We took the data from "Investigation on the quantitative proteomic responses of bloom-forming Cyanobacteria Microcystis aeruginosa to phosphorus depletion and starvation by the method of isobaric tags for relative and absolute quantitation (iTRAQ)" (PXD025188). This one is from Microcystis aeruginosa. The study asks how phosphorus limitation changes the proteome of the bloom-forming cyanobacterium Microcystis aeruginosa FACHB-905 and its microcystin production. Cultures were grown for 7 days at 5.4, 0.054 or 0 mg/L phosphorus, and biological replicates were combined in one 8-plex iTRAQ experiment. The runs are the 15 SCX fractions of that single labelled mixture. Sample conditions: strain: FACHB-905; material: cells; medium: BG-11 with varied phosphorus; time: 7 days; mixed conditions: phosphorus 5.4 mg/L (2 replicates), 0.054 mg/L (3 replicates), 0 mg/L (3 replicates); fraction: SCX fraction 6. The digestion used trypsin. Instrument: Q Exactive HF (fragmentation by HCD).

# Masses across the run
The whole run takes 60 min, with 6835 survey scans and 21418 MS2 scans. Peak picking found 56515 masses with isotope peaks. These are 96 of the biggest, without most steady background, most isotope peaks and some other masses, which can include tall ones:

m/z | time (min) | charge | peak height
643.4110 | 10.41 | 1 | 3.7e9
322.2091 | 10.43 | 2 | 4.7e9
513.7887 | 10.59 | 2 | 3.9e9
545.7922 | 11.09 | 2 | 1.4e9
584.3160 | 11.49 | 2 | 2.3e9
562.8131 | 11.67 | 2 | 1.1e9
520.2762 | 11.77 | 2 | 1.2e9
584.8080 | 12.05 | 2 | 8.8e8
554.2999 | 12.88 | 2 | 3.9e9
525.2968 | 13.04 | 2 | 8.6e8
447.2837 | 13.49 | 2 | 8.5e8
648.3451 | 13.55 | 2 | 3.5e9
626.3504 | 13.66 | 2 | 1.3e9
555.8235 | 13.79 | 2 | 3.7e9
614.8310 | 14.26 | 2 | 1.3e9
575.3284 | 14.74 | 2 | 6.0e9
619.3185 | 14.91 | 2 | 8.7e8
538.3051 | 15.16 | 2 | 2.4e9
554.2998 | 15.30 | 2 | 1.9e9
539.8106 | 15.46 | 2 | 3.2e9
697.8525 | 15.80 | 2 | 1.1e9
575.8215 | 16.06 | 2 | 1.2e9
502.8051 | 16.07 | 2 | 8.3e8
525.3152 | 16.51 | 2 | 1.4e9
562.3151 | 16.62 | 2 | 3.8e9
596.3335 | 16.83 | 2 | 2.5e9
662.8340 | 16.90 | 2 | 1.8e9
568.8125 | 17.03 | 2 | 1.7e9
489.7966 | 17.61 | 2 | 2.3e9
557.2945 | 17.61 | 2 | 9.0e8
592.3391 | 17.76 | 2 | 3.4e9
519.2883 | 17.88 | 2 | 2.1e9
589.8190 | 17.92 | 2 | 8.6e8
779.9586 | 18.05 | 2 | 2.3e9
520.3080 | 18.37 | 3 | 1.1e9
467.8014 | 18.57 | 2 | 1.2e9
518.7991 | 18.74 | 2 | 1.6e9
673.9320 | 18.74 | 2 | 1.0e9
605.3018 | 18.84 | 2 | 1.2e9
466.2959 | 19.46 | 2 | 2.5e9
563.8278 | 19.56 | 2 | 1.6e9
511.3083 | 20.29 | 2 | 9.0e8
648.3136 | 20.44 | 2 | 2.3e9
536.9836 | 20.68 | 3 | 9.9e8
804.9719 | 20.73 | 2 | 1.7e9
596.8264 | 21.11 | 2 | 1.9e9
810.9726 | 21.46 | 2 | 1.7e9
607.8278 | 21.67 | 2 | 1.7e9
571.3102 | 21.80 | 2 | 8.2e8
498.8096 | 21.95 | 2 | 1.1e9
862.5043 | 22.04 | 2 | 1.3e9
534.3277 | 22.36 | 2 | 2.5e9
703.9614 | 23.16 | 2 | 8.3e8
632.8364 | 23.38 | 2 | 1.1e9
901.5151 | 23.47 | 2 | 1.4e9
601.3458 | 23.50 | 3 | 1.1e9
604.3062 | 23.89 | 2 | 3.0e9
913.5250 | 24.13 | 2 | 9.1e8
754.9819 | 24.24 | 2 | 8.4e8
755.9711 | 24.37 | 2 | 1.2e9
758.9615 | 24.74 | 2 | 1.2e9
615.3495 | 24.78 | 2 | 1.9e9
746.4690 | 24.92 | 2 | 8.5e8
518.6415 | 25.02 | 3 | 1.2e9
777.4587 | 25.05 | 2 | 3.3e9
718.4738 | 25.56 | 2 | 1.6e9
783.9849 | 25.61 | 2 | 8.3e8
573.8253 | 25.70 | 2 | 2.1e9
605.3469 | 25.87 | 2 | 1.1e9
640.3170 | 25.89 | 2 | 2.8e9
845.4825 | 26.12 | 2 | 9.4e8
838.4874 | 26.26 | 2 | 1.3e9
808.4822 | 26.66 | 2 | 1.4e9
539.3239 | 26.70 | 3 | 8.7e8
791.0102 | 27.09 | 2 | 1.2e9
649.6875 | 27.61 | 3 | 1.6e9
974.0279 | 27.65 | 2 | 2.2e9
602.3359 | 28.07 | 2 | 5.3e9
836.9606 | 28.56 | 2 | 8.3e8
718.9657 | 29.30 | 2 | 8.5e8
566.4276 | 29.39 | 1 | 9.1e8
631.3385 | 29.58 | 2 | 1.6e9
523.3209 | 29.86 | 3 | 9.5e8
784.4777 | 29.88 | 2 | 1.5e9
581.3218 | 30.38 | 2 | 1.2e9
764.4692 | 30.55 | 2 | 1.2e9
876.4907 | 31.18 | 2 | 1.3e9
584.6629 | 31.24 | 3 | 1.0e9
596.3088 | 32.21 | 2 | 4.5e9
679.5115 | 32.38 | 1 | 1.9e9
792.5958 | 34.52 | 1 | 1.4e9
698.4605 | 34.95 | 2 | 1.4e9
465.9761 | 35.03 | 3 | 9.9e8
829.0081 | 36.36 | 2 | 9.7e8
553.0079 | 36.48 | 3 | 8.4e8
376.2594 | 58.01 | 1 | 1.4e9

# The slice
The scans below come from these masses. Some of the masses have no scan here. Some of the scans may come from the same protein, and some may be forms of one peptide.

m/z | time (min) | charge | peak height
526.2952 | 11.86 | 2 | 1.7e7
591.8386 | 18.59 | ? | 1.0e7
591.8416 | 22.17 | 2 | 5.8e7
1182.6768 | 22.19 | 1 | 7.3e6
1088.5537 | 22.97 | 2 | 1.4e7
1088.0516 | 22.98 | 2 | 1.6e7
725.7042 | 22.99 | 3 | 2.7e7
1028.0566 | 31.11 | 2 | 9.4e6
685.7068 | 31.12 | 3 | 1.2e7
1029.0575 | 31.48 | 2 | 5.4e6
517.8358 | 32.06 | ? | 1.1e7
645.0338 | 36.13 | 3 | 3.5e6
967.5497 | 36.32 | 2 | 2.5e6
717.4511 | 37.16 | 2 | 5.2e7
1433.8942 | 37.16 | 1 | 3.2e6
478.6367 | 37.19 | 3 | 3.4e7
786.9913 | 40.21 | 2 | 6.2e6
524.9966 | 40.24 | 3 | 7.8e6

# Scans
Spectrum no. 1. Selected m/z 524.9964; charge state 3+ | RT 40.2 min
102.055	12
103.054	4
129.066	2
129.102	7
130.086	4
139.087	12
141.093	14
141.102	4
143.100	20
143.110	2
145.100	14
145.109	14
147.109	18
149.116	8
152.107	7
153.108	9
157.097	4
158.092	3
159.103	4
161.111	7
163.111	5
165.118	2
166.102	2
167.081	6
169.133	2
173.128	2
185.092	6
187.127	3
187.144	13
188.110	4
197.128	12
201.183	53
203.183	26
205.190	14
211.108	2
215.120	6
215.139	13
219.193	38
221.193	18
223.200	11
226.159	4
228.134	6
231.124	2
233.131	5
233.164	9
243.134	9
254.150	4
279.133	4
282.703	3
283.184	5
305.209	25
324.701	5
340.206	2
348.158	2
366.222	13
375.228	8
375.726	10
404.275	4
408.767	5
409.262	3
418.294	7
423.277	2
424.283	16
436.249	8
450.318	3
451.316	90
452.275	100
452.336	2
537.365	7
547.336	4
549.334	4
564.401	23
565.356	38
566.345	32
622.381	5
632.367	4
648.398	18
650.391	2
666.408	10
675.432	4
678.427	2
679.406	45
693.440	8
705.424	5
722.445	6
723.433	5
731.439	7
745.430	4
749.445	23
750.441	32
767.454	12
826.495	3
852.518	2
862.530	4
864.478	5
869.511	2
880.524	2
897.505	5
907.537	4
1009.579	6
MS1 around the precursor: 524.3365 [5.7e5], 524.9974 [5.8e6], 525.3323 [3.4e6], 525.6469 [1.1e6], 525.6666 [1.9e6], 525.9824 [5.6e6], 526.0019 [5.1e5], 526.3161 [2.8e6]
Candidate sequences:
1. [+304.2054]-FLTTLEIK[+304.2054] 99%
From: Putative restriction endonuclease domain-containing protein (MAE_42390, B0JSA3)
Marked peaks: 102.06 (E immonium), 226.16 (y1++), 282.70 (y2++), 305.21 (whole tag), 424.28 (a1), 451.32 (y1), 452.28 (b1), 537.37 (a2), 564.40 (y2), 565.36 (b2), 648.40 (b3-H2O), 666.41 (b3), 675.43 (y3-H2O), 693.44 (y3), 749.45 (b4-H2O), 767.45 (b4), 862.53 (b5-H2O), 880.52 (b5), 1009.58 (b6)

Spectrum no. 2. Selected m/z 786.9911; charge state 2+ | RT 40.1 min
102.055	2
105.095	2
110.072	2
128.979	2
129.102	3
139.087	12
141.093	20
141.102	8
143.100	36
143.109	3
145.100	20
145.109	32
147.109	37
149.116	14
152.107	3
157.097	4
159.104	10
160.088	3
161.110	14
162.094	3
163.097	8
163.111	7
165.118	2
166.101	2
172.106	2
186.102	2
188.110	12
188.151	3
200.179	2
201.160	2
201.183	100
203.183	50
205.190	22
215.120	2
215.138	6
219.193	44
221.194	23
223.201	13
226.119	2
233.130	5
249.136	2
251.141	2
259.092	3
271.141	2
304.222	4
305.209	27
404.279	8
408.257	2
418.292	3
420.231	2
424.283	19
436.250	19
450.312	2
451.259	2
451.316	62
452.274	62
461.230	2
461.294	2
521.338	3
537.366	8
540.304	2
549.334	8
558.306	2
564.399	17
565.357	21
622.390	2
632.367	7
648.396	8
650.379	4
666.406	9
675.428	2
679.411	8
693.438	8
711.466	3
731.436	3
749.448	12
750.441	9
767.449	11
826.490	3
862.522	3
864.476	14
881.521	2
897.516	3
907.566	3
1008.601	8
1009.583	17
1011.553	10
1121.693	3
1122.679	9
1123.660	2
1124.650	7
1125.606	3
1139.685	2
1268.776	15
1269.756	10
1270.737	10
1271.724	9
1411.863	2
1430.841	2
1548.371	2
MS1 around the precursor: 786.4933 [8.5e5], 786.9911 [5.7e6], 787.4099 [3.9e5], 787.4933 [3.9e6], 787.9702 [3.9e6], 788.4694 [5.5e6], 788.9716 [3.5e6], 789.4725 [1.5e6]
The same neutral mass as scan 1, at another charge and at about the same time. The peaks in common include scan 1's b1, b2, b3, b4, b6, y1, y2 and y3.
Candidate sequences:
1. [+304.2054]-FLTTLEIK[+304.2054] 99%
From: Putative restriction endonuclease domain-containing protein (MAE_42390, B0JSA3)
Marked peaks: 102.06 (E immonium), 305.21 (whole tag), 424.28 (a1), 451.32 (y1), 452.27 (b1), 537.37 (a2), 564.40 (y2), 565.36 (b2), 648.40 (b3-H2O), 666.41 (b3), 675.43 (y3-H2O), 693.44 (y3), 749.45 (b4-H2O), 767.45 (b4), 862.52 (b5-H2O), 907.57 (y5), 1008.60 (y6), 1009.58 (b6), 1121.69 (y7), 1122.68 (b7)

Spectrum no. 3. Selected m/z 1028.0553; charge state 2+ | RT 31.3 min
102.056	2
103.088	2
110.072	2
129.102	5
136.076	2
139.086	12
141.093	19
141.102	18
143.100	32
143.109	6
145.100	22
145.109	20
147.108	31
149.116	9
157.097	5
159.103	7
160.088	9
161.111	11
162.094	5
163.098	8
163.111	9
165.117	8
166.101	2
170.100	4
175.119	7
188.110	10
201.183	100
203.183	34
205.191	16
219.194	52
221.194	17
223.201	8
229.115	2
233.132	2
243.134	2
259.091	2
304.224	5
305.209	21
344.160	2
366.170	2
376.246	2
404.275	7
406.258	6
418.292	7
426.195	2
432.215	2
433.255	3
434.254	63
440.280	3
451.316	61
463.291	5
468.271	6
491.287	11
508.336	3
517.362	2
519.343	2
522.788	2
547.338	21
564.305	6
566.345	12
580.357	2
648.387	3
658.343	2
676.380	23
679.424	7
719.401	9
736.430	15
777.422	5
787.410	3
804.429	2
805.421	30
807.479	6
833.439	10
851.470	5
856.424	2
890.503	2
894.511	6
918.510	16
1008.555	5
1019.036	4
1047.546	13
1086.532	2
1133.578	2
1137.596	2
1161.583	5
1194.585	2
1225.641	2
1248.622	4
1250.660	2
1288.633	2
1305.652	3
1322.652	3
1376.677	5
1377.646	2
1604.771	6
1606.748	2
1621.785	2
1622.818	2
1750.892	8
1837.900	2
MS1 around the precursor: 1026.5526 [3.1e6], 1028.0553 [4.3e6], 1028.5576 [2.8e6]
Candidate sequences:
1. [+304.2054]-ELEELENSGALDK[+304.2054] 99%
From: Small ribosomal subunit protein uS2 (rpsB, B0JTL2)
Marked peaks: 102.06 (E immonium), 305.21 (whole tag), 406.26 (a1), 434.25 (b1), 451.32 (y1), 519.34 (a2), 547.34 (b2), 566.35 (y2), 648.39 (a3), 676.38 (b3), 679.42 (y3), 777.42 (a4), 787.41 (b4-H2O), 805.42 (b4), 807.48 (y5), 890.50 (a5), 894.51 (y6), 918.51 (b5), 1008.56 (y7), 1019.04 (prec-H2O++), 1047.55 (b6), 1137.60 (y8), 1161.58 (b7), 1248.62 (b8), 1288.63 (b9-NH3), 1305.65 (b9), 1376.68 (b10), 1604.77 (b12)

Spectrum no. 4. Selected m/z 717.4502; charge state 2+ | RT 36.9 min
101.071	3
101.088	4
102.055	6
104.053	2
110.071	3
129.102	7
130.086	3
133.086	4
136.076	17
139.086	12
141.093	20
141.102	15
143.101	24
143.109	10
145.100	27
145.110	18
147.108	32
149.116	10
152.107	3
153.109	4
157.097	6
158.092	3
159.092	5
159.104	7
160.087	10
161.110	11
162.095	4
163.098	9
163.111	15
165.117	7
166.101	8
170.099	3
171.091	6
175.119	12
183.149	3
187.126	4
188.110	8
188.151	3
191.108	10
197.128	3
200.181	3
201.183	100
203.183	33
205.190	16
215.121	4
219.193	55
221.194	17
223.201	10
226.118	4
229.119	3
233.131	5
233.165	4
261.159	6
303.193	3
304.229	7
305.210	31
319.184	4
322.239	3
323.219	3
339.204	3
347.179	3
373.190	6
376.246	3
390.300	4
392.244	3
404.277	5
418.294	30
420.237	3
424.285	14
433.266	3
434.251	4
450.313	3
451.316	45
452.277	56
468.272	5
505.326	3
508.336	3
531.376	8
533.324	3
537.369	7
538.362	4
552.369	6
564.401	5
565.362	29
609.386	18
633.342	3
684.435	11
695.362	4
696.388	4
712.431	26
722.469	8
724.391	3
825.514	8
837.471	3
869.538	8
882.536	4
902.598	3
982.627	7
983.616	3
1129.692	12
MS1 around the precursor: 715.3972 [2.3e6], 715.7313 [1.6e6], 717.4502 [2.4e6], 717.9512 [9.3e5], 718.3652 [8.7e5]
Candidate sequences:
1. [+304.2054]-FLFIGTK[+304.2054] 99%
From: Small ribosomal subunit protein uS2 (rpsB, B0JTL2)
Marked peaks: 305.21 (whole tag), 424.29 (a1), 451.32 (y1), 452.28 (b1), 537.37 (a2), 552.37 (y2), 565.36 (b2), 609.39 (y3), 684.44 (a3), 712.43 (b3), 722.47 (y4), 825.51 (b4), 869.54 (y5), 882.54 (b5), 982.63 (y6)

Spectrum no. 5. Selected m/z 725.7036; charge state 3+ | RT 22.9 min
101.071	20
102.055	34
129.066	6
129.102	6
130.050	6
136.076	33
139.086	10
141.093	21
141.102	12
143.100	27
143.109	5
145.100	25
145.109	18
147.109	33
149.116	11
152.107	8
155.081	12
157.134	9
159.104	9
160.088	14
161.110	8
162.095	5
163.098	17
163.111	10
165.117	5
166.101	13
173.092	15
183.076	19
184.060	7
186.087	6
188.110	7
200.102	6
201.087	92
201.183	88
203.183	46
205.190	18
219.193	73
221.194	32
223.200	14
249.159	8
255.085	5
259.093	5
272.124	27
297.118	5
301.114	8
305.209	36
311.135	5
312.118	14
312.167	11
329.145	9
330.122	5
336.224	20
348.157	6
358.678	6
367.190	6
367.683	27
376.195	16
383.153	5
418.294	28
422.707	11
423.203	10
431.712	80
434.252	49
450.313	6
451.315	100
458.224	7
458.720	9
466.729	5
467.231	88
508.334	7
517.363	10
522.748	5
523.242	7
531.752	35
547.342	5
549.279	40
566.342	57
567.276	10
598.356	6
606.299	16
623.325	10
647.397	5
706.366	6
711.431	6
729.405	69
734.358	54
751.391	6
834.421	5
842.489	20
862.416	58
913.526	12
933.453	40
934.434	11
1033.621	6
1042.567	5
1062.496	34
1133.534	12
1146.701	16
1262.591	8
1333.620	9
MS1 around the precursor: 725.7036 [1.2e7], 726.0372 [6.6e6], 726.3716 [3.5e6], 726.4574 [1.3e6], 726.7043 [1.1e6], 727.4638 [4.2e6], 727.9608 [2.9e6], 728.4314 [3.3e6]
Candidate sequences:
1. [+304.2054]-EDGQQAEAEALYDK[+304.2054] 99%
From: Photosystem I assembly protein Ycf3 (ycf3, B0JVY3)
Marked peaks: 101.07 (Q immonium), 102.06 (E immonium), 136.08 (Y immonium), 272.12 (AEA internal), 301.11 (DGQ internal), 305.21 (whole tag), 311.14 (QAE-H2O internal), 329.15 (QAE internal), 434.25 (b1), 451.32 (y1), 549.28 (b2), 566.34 (y2), 606.30 (b3), 706.37 (a4), 729.41 (y3), 734.36 (b4), 834.42 (a5), 842.49 (y4), 862.42 (b5), 913.53 (y5), 933.45 (b6), 1042.57 (y6), 1062.50 (b7), 1133.53 (b8), 1333.62 (b10)

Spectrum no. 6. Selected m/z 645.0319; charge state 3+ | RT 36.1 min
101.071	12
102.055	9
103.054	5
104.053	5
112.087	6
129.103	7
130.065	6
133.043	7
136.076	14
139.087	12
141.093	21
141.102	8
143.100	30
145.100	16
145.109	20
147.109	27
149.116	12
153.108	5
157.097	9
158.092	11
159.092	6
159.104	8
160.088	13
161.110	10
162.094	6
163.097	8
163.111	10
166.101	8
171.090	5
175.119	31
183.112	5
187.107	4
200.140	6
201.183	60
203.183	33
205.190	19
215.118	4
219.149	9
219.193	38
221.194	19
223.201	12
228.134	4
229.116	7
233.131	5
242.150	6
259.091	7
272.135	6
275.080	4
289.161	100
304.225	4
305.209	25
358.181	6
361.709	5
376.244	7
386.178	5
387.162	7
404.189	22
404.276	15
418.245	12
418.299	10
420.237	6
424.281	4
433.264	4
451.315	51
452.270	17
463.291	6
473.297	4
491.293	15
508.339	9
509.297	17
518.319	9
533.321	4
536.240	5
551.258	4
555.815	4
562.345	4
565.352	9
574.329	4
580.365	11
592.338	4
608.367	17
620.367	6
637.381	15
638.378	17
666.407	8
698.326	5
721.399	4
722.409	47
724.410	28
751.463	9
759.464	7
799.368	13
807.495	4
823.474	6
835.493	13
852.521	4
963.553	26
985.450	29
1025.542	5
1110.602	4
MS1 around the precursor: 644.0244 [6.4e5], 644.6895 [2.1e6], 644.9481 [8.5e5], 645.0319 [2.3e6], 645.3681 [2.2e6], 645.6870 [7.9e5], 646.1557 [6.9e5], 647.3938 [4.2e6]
Candidate sequences:
1. [+304.2054]-FGVNLQFVSGEK[+304.2054] 90%
From: Molybdopterin synthase sulfur carrier subunit (MAE_08100, B0JQH3)
Marked peaks: 101.07 (Q immonium), 102.06 (E immonium), 305.21 (whole tag), 424.28 (a1), 451.32 (y1), 491.29 (b2-H2O), 509.30 (b2), 562.35 (y2-H2O), 608.37 (b3), 637.38 (y3), 722.41 (b4), 724.41 (y4), 807.50 (a5), 823.47 (y5), 835.49 (b5), 963.55 (b6)

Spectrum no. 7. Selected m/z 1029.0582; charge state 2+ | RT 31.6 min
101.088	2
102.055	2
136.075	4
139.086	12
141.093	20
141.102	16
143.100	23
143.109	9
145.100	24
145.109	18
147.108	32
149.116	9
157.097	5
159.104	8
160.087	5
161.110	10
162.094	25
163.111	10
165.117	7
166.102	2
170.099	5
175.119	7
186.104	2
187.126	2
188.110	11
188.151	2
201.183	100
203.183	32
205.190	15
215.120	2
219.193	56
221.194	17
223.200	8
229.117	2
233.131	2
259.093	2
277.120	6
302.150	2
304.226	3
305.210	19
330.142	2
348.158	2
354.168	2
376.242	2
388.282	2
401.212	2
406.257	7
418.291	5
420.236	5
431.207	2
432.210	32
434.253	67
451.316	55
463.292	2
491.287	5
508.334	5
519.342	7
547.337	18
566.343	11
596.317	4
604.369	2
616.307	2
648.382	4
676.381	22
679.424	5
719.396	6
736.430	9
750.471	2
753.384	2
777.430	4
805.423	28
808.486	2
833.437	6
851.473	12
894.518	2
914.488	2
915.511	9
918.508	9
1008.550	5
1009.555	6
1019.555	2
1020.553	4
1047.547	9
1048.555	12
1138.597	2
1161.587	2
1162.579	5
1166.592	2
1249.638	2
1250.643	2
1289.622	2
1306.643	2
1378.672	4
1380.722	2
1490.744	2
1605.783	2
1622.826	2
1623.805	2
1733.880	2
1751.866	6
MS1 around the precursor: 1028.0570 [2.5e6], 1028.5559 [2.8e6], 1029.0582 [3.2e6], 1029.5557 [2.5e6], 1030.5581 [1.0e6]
Candidate sequences:
1. [+304.2054]-ELEELEN[+0.9840]SGALDK[+304.2054] via the M+1 peak 85%
2. another sequence or form 15%
From: Small ribosomal subunit protein uS2 (rpsB, B0JTL2)
Marked peaks: 102.06 (E immonium), 305.21 (whole tag), 406.26 (a1), 434.25 (b1), 451.32 (y1), 519.34 (a2), 547.34 (b2), 566.34 (y2), 648.38 (a3), 676.38 (b3), 679.42 (y3), 750.47 (y4), 777.43 (a4), 805.42 (b4), 894.52 (y6), 918.51 (b5), 1009.56 (y7), 1019.56 (prec-H2O++), 1047.55 (b6), 1048.56 (b6 isotope), 1138.60 (y8), 1162.58 (b7), 1289.62 (b9-NH3), 1306.64 (b9), 1380.72 (y10), 1490.74 (b11), 1605.78 (b12), 1622.83 (y12)

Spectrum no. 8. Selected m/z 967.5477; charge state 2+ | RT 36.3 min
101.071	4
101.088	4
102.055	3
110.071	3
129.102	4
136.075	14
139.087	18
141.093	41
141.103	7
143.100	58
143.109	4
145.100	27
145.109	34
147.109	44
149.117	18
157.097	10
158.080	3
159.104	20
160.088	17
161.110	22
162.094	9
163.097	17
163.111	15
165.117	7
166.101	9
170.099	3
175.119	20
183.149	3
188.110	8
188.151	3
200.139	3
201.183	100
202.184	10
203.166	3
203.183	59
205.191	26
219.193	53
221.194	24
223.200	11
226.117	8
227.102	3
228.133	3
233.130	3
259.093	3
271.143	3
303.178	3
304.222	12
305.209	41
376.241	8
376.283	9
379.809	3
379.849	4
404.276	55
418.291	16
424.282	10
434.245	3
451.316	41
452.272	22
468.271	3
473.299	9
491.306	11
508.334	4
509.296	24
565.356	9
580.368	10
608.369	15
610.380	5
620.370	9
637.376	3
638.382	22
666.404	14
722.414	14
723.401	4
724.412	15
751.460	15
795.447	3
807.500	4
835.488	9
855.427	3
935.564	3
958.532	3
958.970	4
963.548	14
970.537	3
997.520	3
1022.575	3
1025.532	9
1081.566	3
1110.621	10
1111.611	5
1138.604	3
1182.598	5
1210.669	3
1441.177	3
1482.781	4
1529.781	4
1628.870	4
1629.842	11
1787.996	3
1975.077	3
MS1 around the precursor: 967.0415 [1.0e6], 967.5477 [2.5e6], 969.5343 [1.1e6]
Candidate sequences:
1. [+304.2054]-FGVNLQFVSGEK[+304.2054] via the M+1 peak 99%
From: Molybdopterin synthase sulfur carrier subunit (MAE_08100, B0JQH3)
Marked peaks: 101.07 (Q immonium), 102.06 (E immonium), 305.21 (whole tag), 424.28 (a1), 451.32 (y1), 452.27 (b1), 509.30 (b2), 580.37 (y2), 608.37 (b3), 637.38 (y3), 638.38 (y3 isotope), 722.41 (b4), 724.41 (y4), 807.50 (a5), 835.49 (b5), 958.53 (prec-NH3++), 963.55 (b6), 970.54 (y6), 1081.57 (y7-NH3), 1110.62 (b7), 1482.78 (b11)

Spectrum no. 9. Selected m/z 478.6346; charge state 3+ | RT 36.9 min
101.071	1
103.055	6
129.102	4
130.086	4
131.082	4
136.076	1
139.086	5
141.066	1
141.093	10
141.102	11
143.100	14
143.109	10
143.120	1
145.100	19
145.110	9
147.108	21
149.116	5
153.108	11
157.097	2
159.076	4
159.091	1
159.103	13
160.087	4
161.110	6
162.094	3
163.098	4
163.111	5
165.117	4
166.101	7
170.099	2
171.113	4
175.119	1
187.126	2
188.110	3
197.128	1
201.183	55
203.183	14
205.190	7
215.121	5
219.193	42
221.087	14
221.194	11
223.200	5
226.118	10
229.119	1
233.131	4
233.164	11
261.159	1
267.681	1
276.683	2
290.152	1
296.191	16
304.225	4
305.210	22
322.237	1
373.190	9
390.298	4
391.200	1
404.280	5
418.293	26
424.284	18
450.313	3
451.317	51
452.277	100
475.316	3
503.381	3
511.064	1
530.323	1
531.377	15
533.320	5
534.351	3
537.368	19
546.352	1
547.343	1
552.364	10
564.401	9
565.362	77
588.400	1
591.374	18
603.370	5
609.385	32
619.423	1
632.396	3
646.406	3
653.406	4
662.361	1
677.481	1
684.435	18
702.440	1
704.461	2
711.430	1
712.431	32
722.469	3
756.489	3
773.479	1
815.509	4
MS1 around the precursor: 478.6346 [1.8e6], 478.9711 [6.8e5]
Same neutral mass as scan 4, at another charge and at about the same time. The peaks in common include that scan's b1, b2, b3, y1, y2, y3 and y4.
Candidate sequences:
1. [+304.2054]-FLFIGTK[+304.2054] 98%
From: Small ribosomal subunit protein uS2 (rpsB, B0JTL2)
Marked peaks: 131.08 (GT-CO internal), 141.07 (GT-H2O internal), 159.08 (GT internal), 171.11 (IG internal), 233.16 (LF-CO internal), 261.16 (LF internal), 267.68 (y2-H2O++), 276.68 (y2++), 296.19 (y3-H2O++), 305.21 (whole tag), 424.28 (a1), 451.32 (y1), 452.28 (b1), 534.35 (y2-H2O), 537.37 (a2), 552.36 (y2), 565.36 (b2), 591.37 (y3-H2O), 609.39 (y3), 684.44 (a3), 704.46 (y4-H2O), 712.43 (b3), 722.47 (y4)

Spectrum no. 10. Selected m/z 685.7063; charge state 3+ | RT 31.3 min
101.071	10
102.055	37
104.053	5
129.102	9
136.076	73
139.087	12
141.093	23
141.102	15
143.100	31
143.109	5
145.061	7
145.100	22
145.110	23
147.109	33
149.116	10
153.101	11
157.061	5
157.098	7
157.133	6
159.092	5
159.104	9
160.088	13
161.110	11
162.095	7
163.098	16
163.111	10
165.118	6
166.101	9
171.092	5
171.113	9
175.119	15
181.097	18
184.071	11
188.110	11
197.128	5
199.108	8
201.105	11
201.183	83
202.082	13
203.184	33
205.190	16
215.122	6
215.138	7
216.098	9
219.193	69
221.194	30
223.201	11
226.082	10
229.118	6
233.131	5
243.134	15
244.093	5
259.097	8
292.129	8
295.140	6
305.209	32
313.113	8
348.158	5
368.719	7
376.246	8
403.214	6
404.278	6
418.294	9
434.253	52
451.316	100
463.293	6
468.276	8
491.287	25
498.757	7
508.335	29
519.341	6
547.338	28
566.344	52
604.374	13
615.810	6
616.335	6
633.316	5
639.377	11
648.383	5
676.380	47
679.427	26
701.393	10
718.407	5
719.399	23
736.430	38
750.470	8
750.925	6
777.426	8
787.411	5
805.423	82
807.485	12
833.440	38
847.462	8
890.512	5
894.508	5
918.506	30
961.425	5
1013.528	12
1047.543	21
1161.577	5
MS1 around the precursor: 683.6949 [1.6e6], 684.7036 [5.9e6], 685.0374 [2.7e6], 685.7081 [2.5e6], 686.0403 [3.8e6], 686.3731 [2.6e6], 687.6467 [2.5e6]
The same neutral mass as scan 3, in a different charge state and at about the same time. The peaks in common include that scan's b3, b4, b5, b6, y1, y2, y3 and y5.
Candidate sequences:
1. [+304.2054]-ELEELENSGALDK[+304.2054] 99%
From: Small ribosomal subunit protein uS2 (rpsB, B0JTL2)
Marked peaks: 102.06 (E immonium), 216.10 (SGA internal), 305.21 (whole tag), 434.25 (b1), 451.32 (y1), 519.34 (a2), 547.34 (b2), 566.34 (y2), 648.38 (a3), 676.38 (b3), 679.43 (y3), 750.47 (y4), 777.43 (a4), 787.41 (b4-H2O), 805.42 (b4), 807.49 (y5), 890.51 (a5), 918.51 (b5), 1047.54 (b6)

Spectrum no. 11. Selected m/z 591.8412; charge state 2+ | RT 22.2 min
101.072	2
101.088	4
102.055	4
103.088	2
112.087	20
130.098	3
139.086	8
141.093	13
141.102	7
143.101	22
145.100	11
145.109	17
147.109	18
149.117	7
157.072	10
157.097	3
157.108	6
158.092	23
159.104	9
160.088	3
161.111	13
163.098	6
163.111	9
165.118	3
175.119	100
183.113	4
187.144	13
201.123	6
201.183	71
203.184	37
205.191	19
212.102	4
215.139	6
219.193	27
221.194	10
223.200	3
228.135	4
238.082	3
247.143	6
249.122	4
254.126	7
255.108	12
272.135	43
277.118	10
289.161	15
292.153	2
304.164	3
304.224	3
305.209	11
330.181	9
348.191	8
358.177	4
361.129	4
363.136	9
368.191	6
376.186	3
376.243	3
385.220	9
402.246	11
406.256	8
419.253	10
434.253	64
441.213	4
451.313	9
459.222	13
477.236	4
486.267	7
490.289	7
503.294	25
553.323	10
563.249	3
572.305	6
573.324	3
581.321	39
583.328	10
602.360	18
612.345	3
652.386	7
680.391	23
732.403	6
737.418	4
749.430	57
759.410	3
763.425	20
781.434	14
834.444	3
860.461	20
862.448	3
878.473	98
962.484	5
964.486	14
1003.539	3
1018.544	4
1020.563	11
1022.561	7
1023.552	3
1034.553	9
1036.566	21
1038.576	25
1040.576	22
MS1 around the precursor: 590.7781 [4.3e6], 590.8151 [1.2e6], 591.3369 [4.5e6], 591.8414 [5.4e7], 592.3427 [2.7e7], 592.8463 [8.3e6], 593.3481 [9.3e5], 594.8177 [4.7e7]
Candidate sequences:
1. [+304.2054]-EFVTINR 99%
From: Acyl-[acyl-carrier-protein]--UDP-N-acetylglucosamine O-acyltransferase (lpxA, B0JPZ8)
Marked peaks: 102.06 (E immonium), 112.09 (R-NH3 immonium), 157.11 (y1-H2O), 158.09 (y1-NH3), 175.12 (y1), 272.14 (y2-NH3), 289.16 (y2), 305.21 (whole tag), 330.18 (FVT-H2O internal), 348.19 (FVT internal), 385.22 (y3-NH3), 402.25 (y3), 406.26 (a1), 434.25 (b1), 486.27 (y4-NH3), 503.29 (y4), 553.32 (a2), 581.32 (b2), 583.33 (prec-NH3++), 602.36 (y5), 680.39 (b3), 732.40 (y6-NH3), 749.43 (y6), 763.43 (b4-H2O), 781.43 (b4)

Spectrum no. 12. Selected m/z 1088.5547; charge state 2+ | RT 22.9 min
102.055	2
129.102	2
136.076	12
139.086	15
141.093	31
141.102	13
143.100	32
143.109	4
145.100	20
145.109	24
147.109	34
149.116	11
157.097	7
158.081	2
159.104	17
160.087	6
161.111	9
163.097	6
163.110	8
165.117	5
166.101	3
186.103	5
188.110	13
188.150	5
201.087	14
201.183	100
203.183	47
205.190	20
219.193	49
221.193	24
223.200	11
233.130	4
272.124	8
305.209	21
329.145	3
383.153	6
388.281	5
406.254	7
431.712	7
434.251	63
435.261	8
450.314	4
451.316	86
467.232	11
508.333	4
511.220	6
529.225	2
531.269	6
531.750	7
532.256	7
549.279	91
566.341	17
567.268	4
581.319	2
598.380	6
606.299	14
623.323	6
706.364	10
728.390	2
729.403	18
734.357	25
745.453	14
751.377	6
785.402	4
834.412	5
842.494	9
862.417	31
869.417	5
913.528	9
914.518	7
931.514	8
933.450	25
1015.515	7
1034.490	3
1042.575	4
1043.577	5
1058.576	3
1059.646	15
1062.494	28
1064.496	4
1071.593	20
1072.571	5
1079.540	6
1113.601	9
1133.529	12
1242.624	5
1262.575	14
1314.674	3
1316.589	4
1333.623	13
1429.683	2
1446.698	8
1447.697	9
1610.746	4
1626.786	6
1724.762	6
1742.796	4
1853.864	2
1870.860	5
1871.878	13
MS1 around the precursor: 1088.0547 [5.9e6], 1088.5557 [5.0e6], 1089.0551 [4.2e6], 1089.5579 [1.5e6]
Candidate sequences:
1. [+304.2054]-EDGQQAEAEALYDK[+304.2054] via the M+1 peak 99%
From: Photosystem I assembly protein Ycf3 (ycf3, B0JVY3)
Marked peaks: 102.06 (E immonium), 136.08 (Y immonium), 272.12 (AEA internal), 305.21 (whole tag), 329.15 (QAE internal), 406.25 (a1), 434.25 (b1), 451.32 (y1), 531.27 (b2-H2O), 549.28 (b2), 566.34 (y2), 606.30 (b3), 706.36 (a4), 729.40 (y3), 734.36 (b4), 785.40 (y11++), 842.49 (y4), 862.42 (b5), 913.53 (y5), 933.45 (b6), 1042.58 (y6), 1043.58 (y6 isotope), 1062.49 (b7), 1079.54 (prec-NH3++), 1113.60 (y7), 1133.53 (b8), 1262.58 (b9), 1316.59 (b10-NH3), 1333.62 (b10), 1446.70 (b11), 1447.70 (b11 isotope), 1724.76 (b13)

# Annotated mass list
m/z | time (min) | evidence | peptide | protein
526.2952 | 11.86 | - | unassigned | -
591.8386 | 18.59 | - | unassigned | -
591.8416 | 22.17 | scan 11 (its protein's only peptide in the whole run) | [+304.2054]-EFVTINR | lpxA (rests on one peptide)
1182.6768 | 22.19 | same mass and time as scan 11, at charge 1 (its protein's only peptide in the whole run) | [+304.2054]-EFVTINR | lpxA (rests on one peptide)
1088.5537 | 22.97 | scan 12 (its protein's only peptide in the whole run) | [+304.2054]-EDGQQAEAEALYDK[+304.2054] via the M+1 peak | ycf3 (rests on one peptide)
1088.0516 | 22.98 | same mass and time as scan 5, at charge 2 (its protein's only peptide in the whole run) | [+304.2054]-EDGQQAEAEALYDK[+304.2054] | ycf3 (rests on one peptide)
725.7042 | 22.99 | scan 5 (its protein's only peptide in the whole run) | [+304.2054]-EDGQQAEAEALYDK[+304.2054] | ycf3 (rests on one peptide)
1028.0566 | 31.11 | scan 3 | [+304.2054]-ELEELENSGALDK[+304.2054] | rpsB
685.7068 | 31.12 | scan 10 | [+304.2054]-ELEELENSGALDK[+304.2054] | rpsB
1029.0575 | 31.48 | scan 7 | [+304.2054]-ELEELEN[+0.9840]SGALDK[+304.2054] via the M+1 peak | rpsB
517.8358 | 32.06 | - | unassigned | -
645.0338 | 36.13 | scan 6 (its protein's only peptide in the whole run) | [+304.2054]-FGVNLQFVSGEK[+304.2054] | Molybdopterin synthase sulfur carrier subunit (B0JQH3) (rests on one peptide)
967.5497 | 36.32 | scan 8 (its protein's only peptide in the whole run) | [+304.2054]-FGVNLQFVSGEK[+304.2054] via the M+1 peak | Molybdopterin synthase sulfur carrier subunit (B0JQH3) (rests on one peptide)
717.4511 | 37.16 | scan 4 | [+304.2054]-FLFIGTK[+304.2054] | rpsB
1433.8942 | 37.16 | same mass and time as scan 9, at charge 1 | [+304.2054]-FLFIGTK[+304.2054] | rpsB
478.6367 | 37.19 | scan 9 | [+304.2054]-FLFIGTK[+304.2054] | rpsB
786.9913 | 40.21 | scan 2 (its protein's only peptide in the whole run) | [+304.2054]-FLTTLEIK[+304.2054] | Putative restriction endonuclease domain-containing protein (B0JSA3) (rests on one peptide)
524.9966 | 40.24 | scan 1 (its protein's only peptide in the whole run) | [+304.2054]-FLTTLEIK[+304.2054] | Putative restriction endonuclease domain-containing protein (B0JSA3) (rests on one peptide)

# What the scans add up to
- Scans 3, 4, 7, 9 and 10: 2 peptides of Small ribosomal subunit protein uS2 (rpsB, B0JTL2). These scans cover residues 67-73 and 116-128 of its 265 residues.